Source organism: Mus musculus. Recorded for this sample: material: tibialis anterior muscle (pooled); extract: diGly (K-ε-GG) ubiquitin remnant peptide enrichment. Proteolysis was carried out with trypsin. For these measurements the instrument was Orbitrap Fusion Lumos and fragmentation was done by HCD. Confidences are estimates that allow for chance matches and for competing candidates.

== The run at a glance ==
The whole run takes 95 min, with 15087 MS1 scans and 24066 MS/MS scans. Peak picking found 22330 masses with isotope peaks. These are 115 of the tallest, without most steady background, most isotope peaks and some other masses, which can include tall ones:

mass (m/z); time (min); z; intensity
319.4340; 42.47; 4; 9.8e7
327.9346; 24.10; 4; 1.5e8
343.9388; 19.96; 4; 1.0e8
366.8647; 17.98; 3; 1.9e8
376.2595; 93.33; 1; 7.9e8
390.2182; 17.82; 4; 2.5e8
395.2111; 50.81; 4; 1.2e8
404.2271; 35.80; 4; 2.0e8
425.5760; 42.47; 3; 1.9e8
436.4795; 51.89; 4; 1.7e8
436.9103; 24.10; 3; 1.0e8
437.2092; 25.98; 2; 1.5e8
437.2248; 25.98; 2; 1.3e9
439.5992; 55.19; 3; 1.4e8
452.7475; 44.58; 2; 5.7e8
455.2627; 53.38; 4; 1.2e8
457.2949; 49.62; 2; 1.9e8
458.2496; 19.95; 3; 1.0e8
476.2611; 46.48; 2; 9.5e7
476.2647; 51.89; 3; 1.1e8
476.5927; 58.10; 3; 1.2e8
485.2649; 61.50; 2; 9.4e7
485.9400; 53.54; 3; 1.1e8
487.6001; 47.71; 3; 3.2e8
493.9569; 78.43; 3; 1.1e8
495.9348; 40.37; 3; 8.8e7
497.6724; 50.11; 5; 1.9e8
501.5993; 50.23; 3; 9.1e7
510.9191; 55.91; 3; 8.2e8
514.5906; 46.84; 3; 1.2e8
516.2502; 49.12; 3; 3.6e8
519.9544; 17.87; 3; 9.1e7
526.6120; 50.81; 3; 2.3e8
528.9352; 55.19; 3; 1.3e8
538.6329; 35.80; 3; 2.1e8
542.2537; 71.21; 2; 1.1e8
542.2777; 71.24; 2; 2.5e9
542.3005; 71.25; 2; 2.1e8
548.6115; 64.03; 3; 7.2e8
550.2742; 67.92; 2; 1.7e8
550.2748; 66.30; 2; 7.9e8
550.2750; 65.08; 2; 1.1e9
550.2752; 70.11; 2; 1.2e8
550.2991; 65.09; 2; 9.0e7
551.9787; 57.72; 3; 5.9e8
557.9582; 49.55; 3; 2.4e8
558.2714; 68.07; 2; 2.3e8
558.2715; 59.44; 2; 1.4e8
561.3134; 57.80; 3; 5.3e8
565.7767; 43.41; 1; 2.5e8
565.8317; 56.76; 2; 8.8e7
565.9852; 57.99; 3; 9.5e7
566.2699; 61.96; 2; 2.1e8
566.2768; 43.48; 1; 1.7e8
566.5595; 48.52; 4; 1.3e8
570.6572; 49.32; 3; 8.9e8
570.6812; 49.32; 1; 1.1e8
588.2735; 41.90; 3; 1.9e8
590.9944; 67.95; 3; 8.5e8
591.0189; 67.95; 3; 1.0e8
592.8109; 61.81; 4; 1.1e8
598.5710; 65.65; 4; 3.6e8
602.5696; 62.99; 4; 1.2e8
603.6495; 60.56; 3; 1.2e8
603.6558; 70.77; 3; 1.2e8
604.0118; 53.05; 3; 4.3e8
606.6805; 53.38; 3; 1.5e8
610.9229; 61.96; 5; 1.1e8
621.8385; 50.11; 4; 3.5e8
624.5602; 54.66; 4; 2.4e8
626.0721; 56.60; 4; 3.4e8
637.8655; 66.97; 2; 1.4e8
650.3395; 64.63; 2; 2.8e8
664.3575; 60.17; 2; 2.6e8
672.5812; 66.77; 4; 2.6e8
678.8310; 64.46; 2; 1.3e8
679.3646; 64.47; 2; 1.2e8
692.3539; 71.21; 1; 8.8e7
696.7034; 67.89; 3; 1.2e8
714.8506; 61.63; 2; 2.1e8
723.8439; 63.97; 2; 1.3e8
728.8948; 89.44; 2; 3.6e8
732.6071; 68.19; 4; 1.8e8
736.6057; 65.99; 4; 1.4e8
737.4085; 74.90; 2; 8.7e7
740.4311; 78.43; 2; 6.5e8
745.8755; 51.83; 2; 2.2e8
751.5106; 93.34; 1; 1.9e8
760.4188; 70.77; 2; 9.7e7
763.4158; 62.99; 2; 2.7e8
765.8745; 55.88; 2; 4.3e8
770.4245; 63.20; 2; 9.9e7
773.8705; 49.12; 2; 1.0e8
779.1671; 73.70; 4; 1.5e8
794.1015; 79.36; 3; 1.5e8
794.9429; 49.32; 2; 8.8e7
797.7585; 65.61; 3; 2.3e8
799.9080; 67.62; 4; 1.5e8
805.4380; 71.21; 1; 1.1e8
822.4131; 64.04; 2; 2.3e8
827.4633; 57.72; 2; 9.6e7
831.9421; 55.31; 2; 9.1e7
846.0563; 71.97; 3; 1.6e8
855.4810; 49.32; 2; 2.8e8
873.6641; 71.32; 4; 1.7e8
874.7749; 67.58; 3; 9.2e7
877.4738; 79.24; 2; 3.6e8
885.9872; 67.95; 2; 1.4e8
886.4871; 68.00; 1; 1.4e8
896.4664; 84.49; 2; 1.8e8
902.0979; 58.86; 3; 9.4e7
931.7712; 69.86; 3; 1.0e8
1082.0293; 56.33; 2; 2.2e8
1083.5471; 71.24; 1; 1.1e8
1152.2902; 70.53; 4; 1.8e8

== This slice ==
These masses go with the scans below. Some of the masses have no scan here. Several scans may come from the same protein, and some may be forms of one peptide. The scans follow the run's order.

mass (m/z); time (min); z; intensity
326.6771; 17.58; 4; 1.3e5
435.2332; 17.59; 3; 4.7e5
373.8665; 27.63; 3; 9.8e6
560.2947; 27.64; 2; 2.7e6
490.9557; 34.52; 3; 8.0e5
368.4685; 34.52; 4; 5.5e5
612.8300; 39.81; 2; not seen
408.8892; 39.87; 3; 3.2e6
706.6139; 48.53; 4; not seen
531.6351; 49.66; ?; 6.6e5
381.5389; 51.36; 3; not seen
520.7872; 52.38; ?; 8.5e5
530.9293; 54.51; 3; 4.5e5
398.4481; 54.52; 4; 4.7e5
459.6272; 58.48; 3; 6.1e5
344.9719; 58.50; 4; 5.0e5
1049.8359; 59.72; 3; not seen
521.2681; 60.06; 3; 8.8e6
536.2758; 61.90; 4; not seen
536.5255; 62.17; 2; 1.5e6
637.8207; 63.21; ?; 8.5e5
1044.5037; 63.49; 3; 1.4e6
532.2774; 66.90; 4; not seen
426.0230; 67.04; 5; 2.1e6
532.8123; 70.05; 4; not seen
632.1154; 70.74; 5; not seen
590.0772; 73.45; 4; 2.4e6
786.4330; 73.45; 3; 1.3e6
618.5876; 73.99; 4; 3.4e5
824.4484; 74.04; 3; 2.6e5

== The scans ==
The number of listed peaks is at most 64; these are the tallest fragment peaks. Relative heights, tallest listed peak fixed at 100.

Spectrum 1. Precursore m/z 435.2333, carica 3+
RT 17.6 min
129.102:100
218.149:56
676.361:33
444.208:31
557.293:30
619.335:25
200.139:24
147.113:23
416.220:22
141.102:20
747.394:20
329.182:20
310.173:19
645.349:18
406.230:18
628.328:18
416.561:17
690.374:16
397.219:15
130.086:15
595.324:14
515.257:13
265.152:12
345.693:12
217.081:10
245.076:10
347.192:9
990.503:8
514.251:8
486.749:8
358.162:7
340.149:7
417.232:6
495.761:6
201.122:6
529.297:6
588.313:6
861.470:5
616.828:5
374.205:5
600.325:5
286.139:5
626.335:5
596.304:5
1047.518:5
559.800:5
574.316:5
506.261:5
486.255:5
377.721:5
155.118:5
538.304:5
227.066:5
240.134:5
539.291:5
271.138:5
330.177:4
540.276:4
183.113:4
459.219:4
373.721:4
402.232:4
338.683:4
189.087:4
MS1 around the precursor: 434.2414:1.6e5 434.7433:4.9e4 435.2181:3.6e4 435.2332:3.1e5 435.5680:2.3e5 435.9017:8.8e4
Annotation:
129.102 y1-H2O
130.086 y1-NH3
147.113 y1
183.113 b2-NH3
189.087 SE-CO internal
200.139 b2
201.122 y2-NH3
217.081 SE internal
218.149 y2
227.066 ED-H2O internal
245.076 ED internal
329.182 b3
330.177 K(gg)S internal
338.683 y5++
340.149 EDL-H2O internal
347.192 y3
358.162 EDL internal
374.205 y6++
444.208 b4
459.219 K(gg)SE internal
486.255 KEDL internal
529.297 a5
557.293 b5
616.828 y10++
628.328 b6
676.361 y5
747.394 y6
Proposed peptides:
* AKEDLAK(gg)SEAK | very strong

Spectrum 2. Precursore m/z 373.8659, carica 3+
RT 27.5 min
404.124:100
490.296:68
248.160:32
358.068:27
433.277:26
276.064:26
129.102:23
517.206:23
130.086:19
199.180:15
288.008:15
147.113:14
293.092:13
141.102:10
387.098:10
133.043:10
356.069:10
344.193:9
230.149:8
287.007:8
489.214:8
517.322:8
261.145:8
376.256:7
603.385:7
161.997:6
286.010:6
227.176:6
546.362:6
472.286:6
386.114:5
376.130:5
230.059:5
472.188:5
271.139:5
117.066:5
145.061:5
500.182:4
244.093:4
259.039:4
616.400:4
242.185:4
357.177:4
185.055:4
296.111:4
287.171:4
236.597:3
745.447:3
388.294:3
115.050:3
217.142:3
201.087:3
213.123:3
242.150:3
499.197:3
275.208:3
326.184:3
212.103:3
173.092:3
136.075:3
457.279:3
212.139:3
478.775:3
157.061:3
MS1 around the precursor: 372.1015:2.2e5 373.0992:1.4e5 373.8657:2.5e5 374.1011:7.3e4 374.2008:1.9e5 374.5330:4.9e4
Annotation:
129.102 y1-H2O
130.086 y1-NH3
133.043 a1
147.113 y1
199.180 LI-CO internal
227.176 LI internal
230.149 y2-H2O
242.150 QL internal
244.093 DQ internal
248.160 y2
276.064 b2
326.184 K(gg)T-H2O internal
344.193 K(gg)T internal
357.177 DQL internal
376.130 a3
386.114 b3-H2O
387.098 b3-NH3
404.124 b3
457.279 IK(gg)T internal
472.286 y3-H2O
489.214 a4
490.296 y3
499.197 b4-H2O
500.182 b4-NH3
517.206 b4
603.385 y4
Proposed peptides:
* C(cam)DQLIK(gg)TK | very strong

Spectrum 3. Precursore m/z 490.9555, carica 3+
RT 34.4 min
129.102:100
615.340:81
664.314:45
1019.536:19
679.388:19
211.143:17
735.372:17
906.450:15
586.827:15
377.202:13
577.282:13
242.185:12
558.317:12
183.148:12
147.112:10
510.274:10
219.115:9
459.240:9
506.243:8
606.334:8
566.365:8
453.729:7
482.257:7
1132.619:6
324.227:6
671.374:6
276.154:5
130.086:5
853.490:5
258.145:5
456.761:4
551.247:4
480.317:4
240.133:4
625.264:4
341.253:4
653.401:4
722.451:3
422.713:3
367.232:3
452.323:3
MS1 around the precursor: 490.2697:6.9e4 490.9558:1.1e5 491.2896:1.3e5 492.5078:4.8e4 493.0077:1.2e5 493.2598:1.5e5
Annotation:
129.102 y1-H2O
130.086 y1-NH3
147.112 y1
183.148 PL-CO internal
211.143 PL internal
242.185 b2
258.145 y2-H2O
276.154 y2
324.227 PLL internal
377.202 y3
452.323 b4
453.729 y7++
506.243 y4
510.274 y8++
566.365 PLLK(gg) internal
577.282 y5
606.334 y10-H2O++
615.340 y10++
653.401 PLLK(gg)S internal
664.314 y6
679.388 y11++
906.450 y7
1019.536 y8
1132.619 y9
Proposed peptides:
* IKPLLK(gg)SAETEK | very strong

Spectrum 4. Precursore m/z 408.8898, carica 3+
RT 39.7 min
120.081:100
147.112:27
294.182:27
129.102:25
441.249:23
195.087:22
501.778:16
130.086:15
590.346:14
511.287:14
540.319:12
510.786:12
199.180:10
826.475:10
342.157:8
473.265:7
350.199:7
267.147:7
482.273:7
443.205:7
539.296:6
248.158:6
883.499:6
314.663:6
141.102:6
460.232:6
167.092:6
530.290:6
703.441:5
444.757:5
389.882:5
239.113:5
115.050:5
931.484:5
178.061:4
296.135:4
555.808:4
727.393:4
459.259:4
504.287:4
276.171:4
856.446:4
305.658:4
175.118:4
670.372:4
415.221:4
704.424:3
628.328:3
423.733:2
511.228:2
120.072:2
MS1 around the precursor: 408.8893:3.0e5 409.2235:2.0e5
Annotation:
120.081 imm(F)
129.102 y1-H2O
130.086 y1-NH3
147.112 y1
167.092 GH-CO internal
195.087 GH internal
239.113 HT internal
276.171 y2-H2O
294.182 y2
296.135 GHT internal
342.157 b3
441.249 y3
443.205 b4
501.778 y7-H2O++
510.786 y7++
511.287 y7++ iso1
530.290 y8-H2O++
539.296 y8++
540.319 y4
883.499 y6
931.484 b7
Proposed peptides:
* FGHTK(gg)VFFK | very strong

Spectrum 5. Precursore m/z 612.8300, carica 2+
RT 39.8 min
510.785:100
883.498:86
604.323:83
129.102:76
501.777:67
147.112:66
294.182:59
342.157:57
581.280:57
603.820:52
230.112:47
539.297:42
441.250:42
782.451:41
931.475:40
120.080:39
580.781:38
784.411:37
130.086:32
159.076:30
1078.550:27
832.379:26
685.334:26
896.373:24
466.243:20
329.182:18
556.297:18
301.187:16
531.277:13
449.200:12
The same neutral mass as scan 4, in a different charge state and at about the same time. Shared peaks include scan 4's b3, b7, y1, y2, y3, y6, y7++ and y8++.
Annotation:
120.080 imm(F)
129.102 y1-H2O
130.086 y1-NH3
147.112 y1
294.182 y2
342.157 b3
441.250 y3
466.243 b7++
501.777 y7-H2O++
510.785 y7++
539.297 y8++
603.820 prec-H2O++
604.323 prec-NH3++
685.334 b5
782.451 y5
784.411 b6
883.498 y6
931.475 b7
1078.550 b8
Proposed peptides:
* FGHTK(gg)VFFK | very strong

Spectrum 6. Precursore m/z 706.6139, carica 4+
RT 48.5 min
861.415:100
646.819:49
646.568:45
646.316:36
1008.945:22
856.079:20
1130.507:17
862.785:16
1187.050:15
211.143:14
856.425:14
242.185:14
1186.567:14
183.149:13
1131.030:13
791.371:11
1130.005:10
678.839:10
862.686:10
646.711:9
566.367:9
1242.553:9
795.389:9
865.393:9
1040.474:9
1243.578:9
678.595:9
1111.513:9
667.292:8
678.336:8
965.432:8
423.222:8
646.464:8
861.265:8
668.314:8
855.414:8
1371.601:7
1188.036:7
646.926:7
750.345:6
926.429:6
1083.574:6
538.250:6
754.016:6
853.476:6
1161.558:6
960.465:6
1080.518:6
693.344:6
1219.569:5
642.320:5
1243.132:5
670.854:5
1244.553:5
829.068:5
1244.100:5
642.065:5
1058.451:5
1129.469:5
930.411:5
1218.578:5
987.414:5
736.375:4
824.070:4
Against scan 3, the neutral mass is about 1352.58 Da heavier. The peaks in common include that scan's b2. Shifted by that mass, divided by the ion's charge: scan 3's y7++ to 1130.005 (y18++ here), y8++ to 1186.567 (y19++ here).
Annotation:
242.185 b2
423.222 y3
538.250 y4
566.367 PLLK(gg) internal
646.316 y21++++
646.568 y21++++ iso1
646.819 y21++++ iso2
667.292 y5
678.336 y22++++
750.345 y12++
791.371 y19+++
795.389 y6
829.068 y20+++
861.415 y21+++
865.393 y14++
926.429 y7
965.432 y16++
1008.945 y17++
1040.474 y8
1111.513 y9
1130.005 y18++
1130.507 y18++ iso1
1186.567 y19++
1242.553 y10
1371.601 y11
Proposed peptides:
* IKPLLK(gg)SAETEKEMANMKEDFEK | strong
* IK(gg)PLLKSAETEKEMANMKEDFEK | very weak
Too few site-determining ions to place the modification firmly.

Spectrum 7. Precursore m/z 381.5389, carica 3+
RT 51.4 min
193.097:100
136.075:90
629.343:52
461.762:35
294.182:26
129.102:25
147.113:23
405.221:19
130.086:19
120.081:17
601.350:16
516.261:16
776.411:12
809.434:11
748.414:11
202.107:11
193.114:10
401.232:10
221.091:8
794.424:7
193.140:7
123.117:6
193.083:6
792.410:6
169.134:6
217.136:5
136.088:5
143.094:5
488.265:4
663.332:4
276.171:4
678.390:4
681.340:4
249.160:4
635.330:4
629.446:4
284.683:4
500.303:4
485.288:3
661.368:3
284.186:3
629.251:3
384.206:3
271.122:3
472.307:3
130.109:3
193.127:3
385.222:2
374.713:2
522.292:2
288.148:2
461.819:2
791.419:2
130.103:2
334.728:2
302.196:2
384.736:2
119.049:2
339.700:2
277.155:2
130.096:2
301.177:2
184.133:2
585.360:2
Annotation:
120.081 imm(F)
129.102 y1-H2O
130.086 y1-NH3
130.103 y1-H2O iso1
136.075 imm(Y)
147.113 y1
193.097 a2
221.091 b2
276.171 y2-H2O
277.155 y2-NH3
288.148 MR internal
294.182 y2
339.700 y5++
385.222 RVE internal
401.232 LMR internal
405.221 y6++
461.762 y7++
500.303 LMRV internal
516.261 MRVE internal
522.292 y4
661.368 y5-NH3
678.390 y5
791.419 y6-H2O
792.410 y6-NH3
809.434 y6
Proposed peptides:
* GYLMRVEFK | very strong

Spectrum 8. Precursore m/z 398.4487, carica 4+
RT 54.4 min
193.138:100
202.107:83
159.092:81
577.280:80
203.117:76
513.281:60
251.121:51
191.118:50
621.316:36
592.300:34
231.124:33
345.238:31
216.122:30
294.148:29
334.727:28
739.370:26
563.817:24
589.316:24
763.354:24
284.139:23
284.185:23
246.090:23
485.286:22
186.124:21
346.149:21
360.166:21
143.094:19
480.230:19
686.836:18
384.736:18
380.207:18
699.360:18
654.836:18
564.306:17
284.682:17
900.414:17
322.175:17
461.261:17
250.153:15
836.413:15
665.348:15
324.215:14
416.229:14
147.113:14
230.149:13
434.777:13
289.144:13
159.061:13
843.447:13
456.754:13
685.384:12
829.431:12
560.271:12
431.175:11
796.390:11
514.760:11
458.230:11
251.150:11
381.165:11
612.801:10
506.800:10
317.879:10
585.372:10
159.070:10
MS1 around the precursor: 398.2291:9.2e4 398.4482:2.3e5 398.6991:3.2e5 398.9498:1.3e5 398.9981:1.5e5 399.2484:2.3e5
Annotation:
147.113 y1
159.092 imm(W)
191.118 a2
230.149 y2-CH4SO
289.144 y4++
294.148 y2
416.229 y3-CH4SO
431.175 PWM(ox) internal
458.230 y10+++
480.230 y3
513.281 y4-CH4SO
514.760 y7++
577.280 y4
589.316 y9-CH4SO++
612.801 y9-NH3++
621.316 y9++
654.836 y10-CH4SO++
686.836 y10++
699.360 y5-CH4SO
763.354 y5
900.414 y6
Proposed peptides:
* AFMNVKHWPWM(ox)K | very strong

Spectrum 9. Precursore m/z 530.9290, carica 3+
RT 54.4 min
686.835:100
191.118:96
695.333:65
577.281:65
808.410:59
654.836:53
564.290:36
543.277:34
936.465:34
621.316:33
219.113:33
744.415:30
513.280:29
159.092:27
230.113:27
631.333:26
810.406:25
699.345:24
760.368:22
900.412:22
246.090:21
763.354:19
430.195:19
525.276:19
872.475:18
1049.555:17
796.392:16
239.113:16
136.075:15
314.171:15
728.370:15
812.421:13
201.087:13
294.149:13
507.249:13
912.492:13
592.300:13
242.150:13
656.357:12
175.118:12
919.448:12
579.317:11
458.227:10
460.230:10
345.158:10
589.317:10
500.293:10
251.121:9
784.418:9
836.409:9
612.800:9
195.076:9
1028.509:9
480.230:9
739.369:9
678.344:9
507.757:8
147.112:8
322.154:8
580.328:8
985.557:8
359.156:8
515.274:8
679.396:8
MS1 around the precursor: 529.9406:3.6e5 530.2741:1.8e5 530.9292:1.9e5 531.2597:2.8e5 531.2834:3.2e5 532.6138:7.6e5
The same neutral mass as scan 8, at another charge and at about the same time. Shared peaks include scan 8's y2, y3, y4, y5, y6, y9++, y10++ and y10+++.
Annotation:
147.112 y1
159.092 imm(W)
191.118 a2
219.113 b2
294.149 y2
322.154 a3
345.158 MNV internal
458.227 y10+++
480.230 y3
507.249 y11+++
507.757 b8++
513.280 y4-CH4SO
564.290 y8++
577.281 y4
589.317 y9-CH4SO++
612.800 y9-NH3++
621.316 y9++
654.836 y10-CH4SO++
686.835 y10++
728.370 y11-CH4SO++
760.368 y11++
763.354 y5
810.406 b7-H2O
900.412 y6
1028.509 y7
Proposed peptides:
* AFMNVKHWPWM(ox)K | very strong

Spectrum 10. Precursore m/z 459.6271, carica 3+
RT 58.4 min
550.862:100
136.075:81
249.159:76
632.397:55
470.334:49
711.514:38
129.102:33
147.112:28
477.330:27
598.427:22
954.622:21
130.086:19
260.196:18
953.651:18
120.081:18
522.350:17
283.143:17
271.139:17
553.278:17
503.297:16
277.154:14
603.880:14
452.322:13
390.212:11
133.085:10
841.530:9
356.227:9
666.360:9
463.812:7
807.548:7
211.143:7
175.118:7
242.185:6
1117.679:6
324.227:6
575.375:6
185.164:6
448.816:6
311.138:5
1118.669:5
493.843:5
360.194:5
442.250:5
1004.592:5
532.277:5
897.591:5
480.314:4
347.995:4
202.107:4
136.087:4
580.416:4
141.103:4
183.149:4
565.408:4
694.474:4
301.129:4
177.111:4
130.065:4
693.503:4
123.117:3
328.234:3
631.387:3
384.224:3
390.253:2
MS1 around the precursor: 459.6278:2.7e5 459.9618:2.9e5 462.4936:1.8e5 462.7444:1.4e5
Annotation:
120.081 imm(F)
129.102 y1-H2O
130.086 y1-NH3
136.075 imm(Y)
147.112 y1
183.149 PL-CO internal
211.143 PL internal
242.185 y2-H2O
249.159 a2
260.196 y2
277.154 b2
283.143 YF-CO internal
311.138 YF internal
324.227 PLL internal
328.234 K(gg)I-CO internal
356.227 K(gg)I internal
390.212 FK(gg) internal
452.322 y4-H2O
470.334 y4
477.330 y7++
503.297 FK(gg)I internal
550.862 y8++
553.278 YFK(gg) internal
598.427 y5
632.397 y9++
666.360 b4
711.514 y6
953.651 y7
1004.592 b7
1117.679 b8
Proposed peptides:
* LYFK(gg)IKPLLK | very strong

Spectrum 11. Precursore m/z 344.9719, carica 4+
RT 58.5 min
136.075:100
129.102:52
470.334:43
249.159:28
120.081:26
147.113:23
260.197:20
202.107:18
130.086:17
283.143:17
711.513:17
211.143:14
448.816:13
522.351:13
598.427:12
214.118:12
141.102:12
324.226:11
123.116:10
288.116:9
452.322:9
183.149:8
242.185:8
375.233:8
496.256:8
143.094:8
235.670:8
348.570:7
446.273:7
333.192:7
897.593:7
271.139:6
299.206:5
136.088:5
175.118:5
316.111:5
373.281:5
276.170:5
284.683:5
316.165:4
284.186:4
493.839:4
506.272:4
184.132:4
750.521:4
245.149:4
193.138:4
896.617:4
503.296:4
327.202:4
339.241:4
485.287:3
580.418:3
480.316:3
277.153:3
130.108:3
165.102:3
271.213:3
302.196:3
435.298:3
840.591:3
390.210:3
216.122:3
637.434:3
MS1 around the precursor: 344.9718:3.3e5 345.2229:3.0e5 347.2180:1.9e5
Same neutral mass as scan 10, at another charge and at about the same time. Recurring here: scan 10's b2, y1, y2, y4, y5 and y6.
Annotation:
120.081 imm(F)
129.102 y1-H2O
130.086 y1-NH3
136.075 imm(Y)
147.113 y1
183.149 PL-CO internal
211.143 PL internal
235.670 y4++
242.185 y2-H2O
249.159 a2
260.197 y2
277.153 b2
324.226 PLL internal
339.241 IKP internal
373.281 y3
390.210 FK(gg) internal
452.322 y4-H2O
470.334 y4
503.296 FK(gg)I internal
598.427 y5
711.513 y6
Proposed peptides:
* LYFK(gg)IKPLLK | very strong

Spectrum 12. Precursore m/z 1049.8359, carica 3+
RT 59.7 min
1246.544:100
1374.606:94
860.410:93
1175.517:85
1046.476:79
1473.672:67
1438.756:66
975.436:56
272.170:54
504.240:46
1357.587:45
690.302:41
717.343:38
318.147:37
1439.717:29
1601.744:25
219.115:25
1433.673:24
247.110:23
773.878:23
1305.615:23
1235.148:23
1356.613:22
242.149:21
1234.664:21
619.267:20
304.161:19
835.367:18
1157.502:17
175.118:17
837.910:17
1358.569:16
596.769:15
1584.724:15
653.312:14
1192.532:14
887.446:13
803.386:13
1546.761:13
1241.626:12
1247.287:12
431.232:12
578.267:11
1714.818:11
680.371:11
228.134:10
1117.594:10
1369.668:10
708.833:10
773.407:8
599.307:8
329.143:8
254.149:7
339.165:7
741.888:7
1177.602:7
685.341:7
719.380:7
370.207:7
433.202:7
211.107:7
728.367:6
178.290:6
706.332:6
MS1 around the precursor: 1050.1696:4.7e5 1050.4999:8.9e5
Annotation:
175.118 y1
219.115 a2
228.134 QV internal
242.149 LQ internal
247.110 b2
254.149 b3-CH4SO
304.161 y2
318.147 b3
329.143 QAE internal
370.207 QLQ internal
431.232 b4
433.202 y3
504.240 y4
578.267 b5
596.769 b10++
619.267 y5
653.312 b11++
690.302 y6
708.833 b12-NH3++
717.343 b12++
773.878 b13++
803.386 y7
835.367 b7
837.910 b14++
860.410 y8
887.446 b15++
975.436 y9
1046.476 y10
1157.502 y11-H2O
1175.517 y11
1192.532 b10
1246.544 y12
1305.615 b11
1357.587 y13-NH3
1369.668 b12-CH4SO
1374.606 y13
1433.673 b12
1473.672 y14
1546.761 b13
1584.724 y15-NH3
1601.744 y15
1714.818 y16
Proposed peptides:
* M(ox)VALM(ox)QEKNDLQLQVQAEADGLADAEER | very strong

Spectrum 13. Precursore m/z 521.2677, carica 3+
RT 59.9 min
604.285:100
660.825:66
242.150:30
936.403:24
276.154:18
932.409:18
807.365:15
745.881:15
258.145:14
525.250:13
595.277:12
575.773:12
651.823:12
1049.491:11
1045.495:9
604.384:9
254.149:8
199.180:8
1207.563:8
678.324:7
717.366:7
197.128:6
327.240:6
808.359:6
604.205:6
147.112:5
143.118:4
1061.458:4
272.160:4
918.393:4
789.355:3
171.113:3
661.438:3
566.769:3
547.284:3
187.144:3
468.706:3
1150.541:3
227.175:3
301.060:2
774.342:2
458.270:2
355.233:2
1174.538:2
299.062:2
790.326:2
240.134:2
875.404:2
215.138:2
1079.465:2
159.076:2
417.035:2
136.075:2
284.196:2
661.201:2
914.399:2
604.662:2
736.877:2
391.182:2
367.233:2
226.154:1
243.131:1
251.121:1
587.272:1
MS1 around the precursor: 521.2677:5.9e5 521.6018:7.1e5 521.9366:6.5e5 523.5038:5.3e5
Annotation:
143.118 GL-CO internal
147.112 y1
159.076 GT internal
171.113 GL internal
187.144 TL-CO internal
197.128 TL-H2O internal
199.180 LL-CO internal
215.138 TL internal
227.175 LL internal
242.150 b3
254.149 LGT-H2O internal
258.145 y2-H2O
272.160 LGT internal
276.154 y2
284.196 GLL internal
327.240 a4
355.233 b4
391.182 y3
468.706 y7++
525.250 y8++
547.284 y4
566.769 y9-H2O++
575.773 y9++
595.277 y10-H2O++
604.285 y10++
651.823 y11-H2O++
660.825 y11++
678.324 y5
717.366 y12++
736.877 y13-H2O++
745.881 y13++
789.355 y6-H2O
807.365 y6
918.393 y7-H2O
936.403 y7
1049.491 y8
1150.541 y9
1207.563 y10
Proposed peptides:
* AGLLGTLEEMRDEK | very strong

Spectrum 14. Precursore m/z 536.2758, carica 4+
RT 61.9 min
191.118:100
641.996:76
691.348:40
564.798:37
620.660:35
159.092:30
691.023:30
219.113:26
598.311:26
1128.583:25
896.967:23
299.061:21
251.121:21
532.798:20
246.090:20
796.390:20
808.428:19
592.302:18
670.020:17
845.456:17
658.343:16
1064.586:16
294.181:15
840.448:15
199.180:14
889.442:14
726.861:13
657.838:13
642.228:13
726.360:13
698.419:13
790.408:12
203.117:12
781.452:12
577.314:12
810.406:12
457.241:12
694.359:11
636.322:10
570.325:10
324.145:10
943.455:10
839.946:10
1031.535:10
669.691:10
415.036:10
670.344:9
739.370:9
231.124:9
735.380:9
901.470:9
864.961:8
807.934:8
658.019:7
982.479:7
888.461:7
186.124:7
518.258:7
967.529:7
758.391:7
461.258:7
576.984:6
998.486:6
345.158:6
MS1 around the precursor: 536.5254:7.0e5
Against scan 8, the neutral mass is about 551.31 Da heavier. Shifted by that mass, divided by the ion's charge: scan 8's y1 to 698.419 (y5 here), y2 to 845.456 (y6 here), y3 to 1031.535 (y7 here), y4 to 1128.583 (y8 here), y4++ to 564.798 (y8++ here).
Annotation:
159.092 imm(W)
191.118 a2
219.113 b2
246.090 MN internal
294.181 y2
324.145 HW internal
345.158 MNV internal
457.241 y3
532.798 y8-CH4SO++
564.798 y8++
570.325 y4
598.311 y13+++
641.996 y14+++
657.838 y9++
658.343 y9++ iso1
691.023 y15+++
691.348 b6
698.419 y5
726.360 y10++
726.861 y10++ iso1
781.452 y6-CH4SO
790.408 y11++
810.406 b7-H2O
839.946 y12++
840.448 y12++ iso1
845.456 y6
888.461 y13-NH3++
896.967 y13++
967.529 y7-CH4SO
998.486 b15++
1031.535 y7
1064.586 y8-CH4SO
1128.583 y8
Proposed peptides:
* AFMNVKHWPWM(ox)KLYFK | very strong

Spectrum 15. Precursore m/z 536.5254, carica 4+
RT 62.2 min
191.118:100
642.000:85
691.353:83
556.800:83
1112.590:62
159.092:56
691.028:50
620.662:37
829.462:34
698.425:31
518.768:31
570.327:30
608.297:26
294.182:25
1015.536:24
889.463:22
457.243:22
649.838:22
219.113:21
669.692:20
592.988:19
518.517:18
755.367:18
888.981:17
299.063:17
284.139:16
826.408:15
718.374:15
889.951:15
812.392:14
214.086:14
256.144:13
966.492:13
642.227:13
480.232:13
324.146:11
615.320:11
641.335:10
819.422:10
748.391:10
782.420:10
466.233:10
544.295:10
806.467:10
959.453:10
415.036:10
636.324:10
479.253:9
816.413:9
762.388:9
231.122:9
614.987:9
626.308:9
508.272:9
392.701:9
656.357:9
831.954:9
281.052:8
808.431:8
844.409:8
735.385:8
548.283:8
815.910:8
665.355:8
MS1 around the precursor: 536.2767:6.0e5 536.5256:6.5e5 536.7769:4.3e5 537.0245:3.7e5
Annotation:
159.092 imm(W)
191.118 a2
219.113 b2
256.144 WP-CO internal
284.139 WP internal
294.182 y2
324.146 HW internal
457.243 y3
479.253 y10+++
508.272 y7++
518.517 y15++++
518.768 y15++++ iso1
548.283 y8-NH3++
556.800 y8++
570.327 y4
592.988 y13+++
641.335 y9-NH3++
642.000 y14+++
649.838 y9++
656.357 PWMKL internal
691.028 y15+++
698.425 y5
718.374 y10++
782.420 y11++
819.422 PWMKLY internal
826.408 b7-H2O
829.462 y6
831.954 y12++
844.409 b7
888.981 y13++
966.492 b8-CH4SO
1015.536 y7
1112.590 y8
Proposed peptides:
* AFM(ox)NVKHWPWMKLYFK as its M+1 isotope | very strong

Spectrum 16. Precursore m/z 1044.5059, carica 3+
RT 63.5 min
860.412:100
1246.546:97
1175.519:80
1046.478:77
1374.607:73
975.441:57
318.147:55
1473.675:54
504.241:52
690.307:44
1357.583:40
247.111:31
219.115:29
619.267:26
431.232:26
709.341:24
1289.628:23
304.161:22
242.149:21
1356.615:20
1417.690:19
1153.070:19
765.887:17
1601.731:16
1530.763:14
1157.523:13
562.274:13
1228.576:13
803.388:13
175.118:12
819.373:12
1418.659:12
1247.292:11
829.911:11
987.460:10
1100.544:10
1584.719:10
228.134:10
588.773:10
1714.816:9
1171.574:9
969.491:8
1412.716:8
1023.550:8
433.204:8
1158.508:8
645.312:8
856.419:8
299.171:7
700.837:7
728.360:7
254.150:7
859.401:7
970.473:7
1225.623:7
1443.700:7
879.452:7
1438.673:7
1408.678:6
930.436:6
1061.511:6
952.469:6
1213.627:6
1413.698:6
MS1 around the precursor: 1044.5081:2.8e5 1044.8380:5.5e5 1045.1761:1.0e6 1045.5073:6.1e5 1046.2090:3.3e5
Against scan 12, the neutral mass is about 15.99 Da lighter. Recurring here: scan 12's y9, y10, y11, y12, y13, y14, y15 and y16. Moved by the same mass, divided by the ion's charge: that scan's b5 to 562.274, b7 to 819.373, b10++ to 588.773, b11 to 1289.628, b11++ to 645.312.
Annotation:
175.118 y1
219.115 a2
228.134 QV internal
242.149 LQ internal
247.111 b2
254.150 b3-CH4SO
299.171 VQA internal
304.161 y2
318.147 b3
431.232 b4
433.204 y3
504.241 y4
562.274 b5
588.773 b10++
619.267 y5
645.312 b11++
690.307 y6
700.837 b12-NH3++
709.341 b12++
765.887 b13++
803.388 y7
819.373 b7
829.911 b14++
860.412 y8
879.452 b15++
930.436 b8-NH3
969.491 y18-H2O++
970.473 b17-NH3++
975.441 y9
1046.478 y10
1061.511 b9
1157.523 y11-H2O
1158.508 b10-H2O
1175.519 y11
1225.623 b11-CH4SO
1246.546 y12
1289.628 b11
1356.615 y13-H2O
1357.583 y13-NH3
1374.607 y13
1417.690 b12
1473.675 y14
1530.763 b13
1584.719 y15-NH3
1601.731 y15
1714.816 y16
Proposed peptides:
* M(ox)VALMQEKNDLQLQVQAEADGLADAEER | very strong

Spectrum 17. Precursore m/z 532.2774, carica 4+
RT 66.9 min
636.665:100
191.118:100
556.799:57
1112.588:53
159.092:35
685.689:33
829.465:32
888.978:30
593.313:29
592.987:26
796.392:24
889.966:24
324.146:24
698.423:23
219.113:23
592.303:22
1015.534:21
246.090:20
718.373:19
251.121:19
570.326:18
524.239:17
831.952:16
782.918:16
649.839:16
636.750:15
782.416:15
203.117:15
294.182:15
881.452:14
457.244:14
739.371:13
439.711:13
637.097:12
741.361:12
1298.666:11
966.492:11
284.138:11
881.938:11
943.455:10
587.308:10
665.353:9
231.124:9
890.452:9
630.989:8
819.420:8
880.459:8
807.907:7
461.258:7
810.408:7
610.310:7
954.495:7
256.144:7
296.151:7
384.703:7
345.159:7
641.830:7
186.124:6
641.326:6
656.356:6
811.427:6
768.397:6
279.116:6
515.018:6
Against scan 14, this peptide measures about 15.99 Da lighter. The peaks in common include that scan's b2, y2, y3, y4 and y5. Shifted by that mass, divided by the ion's charge: scan 14's y6 to 829.465, y7 to 1015.534, y8 to 1112.588, y8++ to 556.799, y9++ to 649.839.
Annotation:
159.092 imm(W)
191.118 a2
219.113 b2
246.090 MN internal
251.121 FM-CO internal
256.144 WP-CO internal
279.116 FM internal
284.138 WP internal
294.182 y2
296.151 HW-CO internal
324.146 HW internal
345.159 MNV internal
457.244 y3
556.799 y8++
570.326 y4
592.987 y13+++
636.665 y14+++
641.326 y9-NH3++
641.830 y9-NH3++ iso1
649.839 y9++
656.356 PWMKL internal
685.689 y15+++
698.423 y5
718.373 y10++
782.416 y11++
782.918 y11++ iso1
810.408 b7-H2O
819.420 PWMKLY internal
829.465 y6
831.952 y12++
880.459 y13-NH3++
888.978 y13++
954.495 y14++
1015.534 y7
1112.588 y8
1298.666 y9
Proposed peptides:
* AFMNVKHWPWMKLYFK | very strong

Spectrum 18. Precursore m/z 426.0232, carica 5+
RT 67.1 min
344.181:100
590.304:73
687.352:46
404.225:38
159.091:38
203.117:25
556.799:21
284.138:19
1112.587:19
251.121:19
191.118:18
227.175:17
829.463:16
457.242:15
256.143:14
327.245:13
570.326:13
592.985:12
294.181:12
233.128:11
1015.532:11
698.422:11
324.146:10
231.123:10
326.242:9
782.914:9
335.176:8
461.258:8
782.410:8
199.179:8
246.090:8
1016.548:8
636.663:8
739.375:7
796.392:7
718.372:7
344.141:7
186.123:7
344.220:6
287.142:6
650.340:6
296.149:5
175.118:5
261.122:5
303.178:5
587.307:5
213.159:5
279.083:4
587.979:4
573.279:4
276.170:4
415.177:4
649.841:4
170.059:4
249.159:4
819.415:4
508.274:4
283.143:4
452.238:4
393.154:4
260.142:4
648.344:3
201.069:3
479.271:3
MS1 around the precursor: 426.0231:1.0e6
The same neutral mass as scan 17, in a different charge state and at about the same time. Recurring here: that scan's y7, y8, y8++, y9++, y10++, y11++, y13+++ and y14+++.
Annotation:
159.091 imm(W)
191.118 a2
276.170 y2-H2O
294.181 y2
415.177 PWM internal
452.238 KHW internal
457.242 y3
479.271 NVKH internal
508.274 y7++
556.799 y8++
570.326 y4
592.985 y13+++
636.663 y14+++
649.841 y9++
650.340 y9++ iso1
698.422 y5
718.372 y10++
782.410 y11++
782.914 y11++ iso1
819.415 PWMKLY internal
829.463 y6
1015.532 y7
1112.587 y8
Proposed peptides:
* AFMNVKHWPWMKLYFK | very strong

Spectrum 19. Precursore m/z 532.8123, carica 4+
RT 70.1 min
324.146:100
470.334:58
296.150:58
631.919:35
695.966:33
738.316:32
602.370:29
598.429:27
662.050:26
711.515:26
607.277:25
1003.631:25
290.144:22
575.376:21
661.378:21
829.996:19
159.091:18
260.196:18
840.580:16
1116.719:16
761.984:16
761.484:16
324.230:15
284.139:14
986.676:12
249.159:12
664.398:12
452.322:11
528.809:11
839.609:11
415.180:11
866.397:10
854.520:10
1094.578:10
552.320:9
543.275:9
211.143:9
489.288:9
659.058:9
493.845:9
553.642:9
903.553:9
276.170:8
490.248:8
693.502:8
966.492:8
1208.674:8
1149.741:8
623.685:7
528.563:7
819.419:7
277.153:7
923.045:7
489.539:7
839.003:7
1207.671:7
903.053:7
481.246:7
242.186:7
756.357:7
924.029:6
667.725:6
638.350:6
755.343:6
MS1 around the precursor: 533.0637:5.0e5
Against scan 10, the neutral mass is about 751.36 Da heavier. The peaks in common include scan 10's y2, y4, y5 and y6.
Annotation:
159.091 imm(W)
211.143 PL internal
242.186 y2-H2O
249.159 LY-CO internal
260.196 y2
276.170 FK internal
277.153 LY internal
284.139 WP internal
296.150 a2
324.146 b2
324.230 PLL internal
415.180 PWM internal
452.322 y4-H2O
470.334 y4
481.246 b7-H2O++
490.248 b7++
493.845 y8++
528.563 prec-NH3++++
528.809 prec-NH3++++ iso1
543.275 PWMK internal
552.320 KLYF internal
553.642 b12+++
575.376 y9++
598.429 y5
602.370 y14+++
607.277 b4
623.685 b14+++
631.919 y10++
661.378 b15+++
664.398 y15+++
695.966 y11++
711.515 y6
738.316 b5
761.484 y12++
761.984 y12++ iso1
819.419 PWMKLY internal
839.609 y7
854.520 y13++
903.053 y14++
903.553 y14++ iso1
986.676 y8
1149.741 y9
Proposed peptides:
* HWPWMKLYFKIKPLLK | very strong

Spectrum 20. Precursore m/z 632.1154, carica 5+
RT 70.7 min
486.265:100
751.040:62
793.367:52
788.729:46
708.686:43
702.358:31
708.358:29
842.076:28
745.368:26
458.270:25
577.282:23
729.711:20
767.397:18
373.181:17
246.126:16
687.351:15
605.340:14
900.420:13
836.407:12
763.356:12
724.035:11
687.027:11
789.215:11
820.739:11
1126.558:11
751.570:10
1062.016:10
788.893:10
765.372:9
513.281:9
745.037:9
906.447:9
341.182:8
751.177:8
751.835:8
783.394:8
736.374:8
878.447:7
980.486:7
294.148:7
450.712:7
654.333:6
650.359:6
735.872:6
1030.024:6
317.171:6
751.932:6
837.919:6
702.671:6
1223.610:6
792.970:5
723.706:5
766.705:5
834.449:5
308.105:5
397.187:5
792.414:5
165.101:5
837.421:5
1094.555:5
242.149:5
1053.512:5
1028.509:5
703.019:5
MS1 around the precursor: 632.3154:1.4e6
Relative to scan 8, this peptide measures about 1565.77 Da heavier. The peaks in common include that scan's y2, y4, y5 and y6.
Annotation:
242.149 IQ internal
294.148 y2
308.105 FC(cam) internal
317.171 b5++
373.181 b3
397.187 b6++
450.712 y6++
458.270 a4
486.265 b4
513.281 y4-CH4SO
577.282 y4
708.358 y16+++
708.686 y16+++ iso1
751.040 y17+++
763.356 y5
765.372 a6
788.729 y18+++
793.367 b6
842.076 y19+++
900.420 y6
906.447 b7
980.486 y15++
1028.509 y7
1030.024 y16-CH4SO++
1053.512 y16-NH3++
1062.016 y16++
Proposed peptides:
* RESIFC(cam)IQYNVRAFMNVKHWPWM(ox)K | very strong

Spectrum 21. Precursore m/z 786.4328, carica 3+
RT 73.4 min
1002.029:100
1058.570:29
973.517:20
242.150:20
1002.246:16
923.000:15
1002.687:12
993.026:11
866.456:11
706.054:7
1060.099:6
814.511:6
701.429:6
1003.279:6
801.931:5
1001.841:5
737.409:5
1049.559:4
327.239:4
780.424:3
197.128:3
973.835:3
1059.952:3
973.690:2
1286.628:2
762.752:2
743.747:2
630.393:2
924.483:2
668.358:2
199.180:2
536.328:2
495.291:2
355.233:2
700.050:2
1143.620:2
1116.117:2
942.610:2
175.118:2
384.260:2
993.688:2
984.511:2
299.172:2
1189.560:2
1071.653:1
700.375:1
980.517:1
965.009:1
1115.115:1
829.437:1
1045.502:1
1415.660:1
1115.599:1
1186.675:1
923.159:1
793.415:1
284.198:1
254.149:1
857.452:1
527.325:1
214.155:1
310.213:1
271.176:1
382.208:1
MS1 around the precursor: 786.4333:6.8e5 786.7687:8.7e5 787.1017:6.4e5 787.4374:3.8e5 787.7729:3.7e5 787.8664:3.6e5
Compared with scan 13, this peptide measures about 795.50 Da heavier. Recurring here: that scan's b3 and b4. Shifted by that mass, divided by the ion's charge: scan 13's y1 to 942.610 (y8 here), y2 to 1071.653 (y9 here), y3 to 1186.675 (y10 here), y7++ to 866.456 (y14++ here), y8++ to 923.000 (y15++ here).
Annotation:
175.118 y1
214.155 a3
242.150 b3
284.198 GLL internal
327.239 a4
355.233 b4
495.291 b6-H2O
527.325 y9-H2O++
536.328 y9++
630.393 y5
701.429 y6
706.054 y18+++
737.409 y12++
743.747 y19+++
762.752 y20+++
780.424 prec-H2O+++
793.415 y13-NH3++
801.931 y13++
814.511 y7
857.452 y14-H2O++
866.456 y14++
923.000 y15++
942.610 y8
965.009 y16-NH3++
973.517 y16++
993.026 y17-H2O++
1002.029 y17++
1049.559 y18-H2O++
1058.570 y18++
1071.653 y9
1115.115 y19++
1143.620 y20++
1186.675 y10
1286.628 b12
1415.660 b13
Proposed peptides:
* AGLLGTLEEMRDEKLAQLITR | very strong

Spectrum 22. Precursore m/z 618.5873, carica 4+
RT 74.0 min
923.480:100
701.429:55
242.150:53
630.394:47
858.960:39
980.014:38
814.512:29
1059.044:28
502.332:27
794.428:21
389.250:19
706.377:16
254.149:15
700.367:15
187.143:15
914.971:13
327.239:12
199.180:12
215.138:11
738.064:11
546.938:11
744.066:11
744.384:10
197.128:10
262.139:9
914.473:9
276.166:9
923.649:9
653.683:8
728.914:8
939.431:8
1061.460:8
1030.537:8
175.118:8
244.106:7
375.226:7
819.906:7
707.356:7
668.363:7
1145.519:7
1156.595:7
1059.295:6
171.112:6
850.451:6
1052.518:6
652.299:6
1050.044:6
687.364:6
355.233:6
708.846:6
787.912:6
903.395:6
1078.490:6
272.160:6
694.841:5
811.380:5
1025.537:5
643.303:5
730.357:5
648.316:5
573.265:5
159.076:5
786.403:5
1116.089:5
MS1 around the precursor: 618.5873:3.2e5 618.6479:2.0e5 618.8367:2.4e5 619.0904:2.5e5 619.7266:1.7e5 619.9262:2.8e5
Compared with scan 21, this peptide measures about 114.04 Da heavier. Recurring here: scan 21's b3, b4, y1, y5, y6 and y7. Shifted by that mass, divided by the ion's charge: that scan's y12++ to 794.428, y13++ to 858.960, y14++ to 923.480, y15++ to 980.014, y16++ to 1030.537.
Annotation:
159.076 GT internal
171.112 GL internal
175.118 y1
187.143 TL-CO internal
197.128 TL-H2O internal
215.138 TL internal
242.150 b3
254.149 LGT-H2O internal
272.160 LGT internal
276.166 y2
327.239 a4
355.233 b4
389.250 y3
502.332 y4
630.394 y5
653.683 y15+++
687.364 y16+++
701.429 y6
706.377 y17+++
728.914 y11++
744.066 y18+++
794.428 y12++
814.512 y7
850.451 y13-NH3++
858.960 y13++
914.473 y14-H2O++
914.971 y14-NH3++
923.480 y14++
980.014 y15++
1030.537 y16++
1050.044 y17-H2O++
1059.044 y17++
Proposed peptides:
* AGLLGTLEEMRDEK(gg)LAQLITR | very strong

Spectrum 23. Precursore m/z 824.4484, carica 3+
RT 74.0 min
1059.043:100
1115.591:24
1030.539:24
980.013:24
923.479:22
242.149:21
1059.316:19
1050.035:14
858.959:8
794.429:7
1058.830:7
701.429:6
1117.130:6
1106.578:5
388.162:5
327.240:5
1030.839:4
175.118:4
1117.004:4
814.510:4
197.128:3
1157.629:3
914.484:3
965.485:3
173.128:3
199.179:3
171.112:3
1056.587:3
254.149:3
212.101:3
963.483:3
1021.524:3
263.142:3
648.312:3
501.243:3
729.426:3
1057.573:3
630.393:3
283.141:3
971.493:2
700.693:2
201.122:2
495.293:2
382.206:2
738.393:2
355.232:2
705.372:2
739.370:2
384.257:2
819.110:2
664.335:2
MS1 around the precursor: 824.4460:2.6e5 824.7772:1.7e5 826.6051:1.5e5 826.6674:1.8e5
The same neutral mass as scan 22, at another charge and at about the same time. The peaks in common include scan 22's y6, y7, y12++, y13++, y14++, y15++, y16++ and y17++.
Annotation:
171.112 GL internal
175.118 y1
242.149 b3
327.240 a4
355.232 b4
495.293 b6-H2O
630.393 y5
701.429 y6
794.429 y12++
814.510 y7
858.959 y13++
923.479 y14++
971.493 y15-NH3++
980.013 y15++
1021.524 y16-H2O++
1030.539 y16++
1050.035 y17-H2O++
1059.043 y17++
1106.578 y18-H2O++
1115.591 y18++
Proposed peptides:
* AGLLGTLEEMRDEK(gg)LAQLITR | very strong

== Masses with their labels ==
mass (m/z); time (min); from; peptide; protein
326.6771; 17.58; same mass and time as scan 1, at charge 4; AKEDLAK(gg)SEAK; Myh4
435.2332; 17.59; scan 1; AKEDLAK(gg)SEAK; Myh4
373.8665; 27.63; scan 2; C(cam)DQLIK(gg)TK; Myh4 (or a close relative)
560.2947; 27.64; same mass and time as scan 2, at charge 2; C(cam)DQLIK(gg)TK; Myh4 (or a close relative)
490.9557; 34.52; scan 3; IKPLLK(gg)SAETEK; Myh4 (or a close relative)
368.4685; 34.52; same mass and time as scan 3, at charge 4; IKPLLK(gg)SAETEK; Myh4 (or a close relative)
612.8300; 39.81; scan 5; FGHTK(gg)VFFK; Myh4 (or a close relative)
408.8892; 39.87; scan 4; FGHTK(gg)VFFK; Myh4 (or a close relative)
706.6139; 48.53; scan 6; IKPLLK(gg)SAETEKEMANMKEDFEK (site uncertain); Myh4
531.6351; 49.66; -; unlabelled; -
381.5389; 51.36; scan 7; GYLMRVEFK; Myh4
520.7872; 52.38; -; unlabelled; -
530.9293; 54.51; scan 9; AFMNVKHWPWM(ox)K; Myh4 (or a close relative)
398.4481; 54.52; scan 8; AFMNVKHWPWM(ox)K; Myh4 (or a close relative)
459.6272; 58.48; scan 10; LYFK(gg)IKPLLK; Myh4 (or a close relative)
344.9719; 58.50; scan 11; LYFK(gg)IKPLLK; Myh4 (or a close relative)
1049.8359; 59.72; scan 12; M(ox)VALM(ox)QEKNDLQLQVQAEADGLADAEER; Myh4
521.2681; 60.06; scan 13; AGLLGTLEEMRDEK; Myh4
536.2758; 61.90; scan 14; AFMNVKHWPWM(ox)KLYFK; Myh4 (or a close relative)
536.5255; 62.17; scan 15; AFM(ox)NVKHWPWMKLYFK as its M+1 isotope; Myh4 (or a close relative)
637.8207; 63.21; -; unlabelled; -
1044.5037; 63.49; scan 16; M(ox)VALMQEKNDLQLQVQAEADGLADAEER; Myh4
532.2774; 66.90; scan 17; AFMNVKHWPWMKLYFK; Myh4 (or a close relative)
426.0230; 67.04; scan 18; AFMNVKHWPWMKLYFK; Myh4 (or a close relative)
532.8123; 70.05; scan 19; HWPWMKLYFKIKPLLK; Myh4 (or a close relative)
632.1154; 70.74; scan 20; RESIFC(cam)IQYNVRAFMNVKHWPWM(ox)K; Myh4 (or a close relative)
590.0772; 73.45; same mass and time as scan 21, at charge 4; AGLLGTLEEMRDEKLAQLITR; Myh4
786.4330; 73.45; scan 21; AGLLGTLEEMRDEKLAQLITR; Myh4
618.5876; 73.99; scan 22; AGLLGTLEEMRDEK(gg)LAQLITR; Myh4
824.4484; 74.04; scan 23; AGLLGTLEEMRDEK(gg)LAQLITR; Myh4

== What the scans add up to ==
- Scans 1, 2, 3, 4, 5, 6, 7, 8, 9, 10, 11, 12, 13, 14, 15, 16, 17, 18, 19, 20, 21, 22 and 23: 14 peptides of Myosin-4 (Myh4, Q5SX39). These scans cover residues 762-791, 798-806, 812-873 and 881-916 of its 1939 residues. 8 of the peptides could also come from a close relative.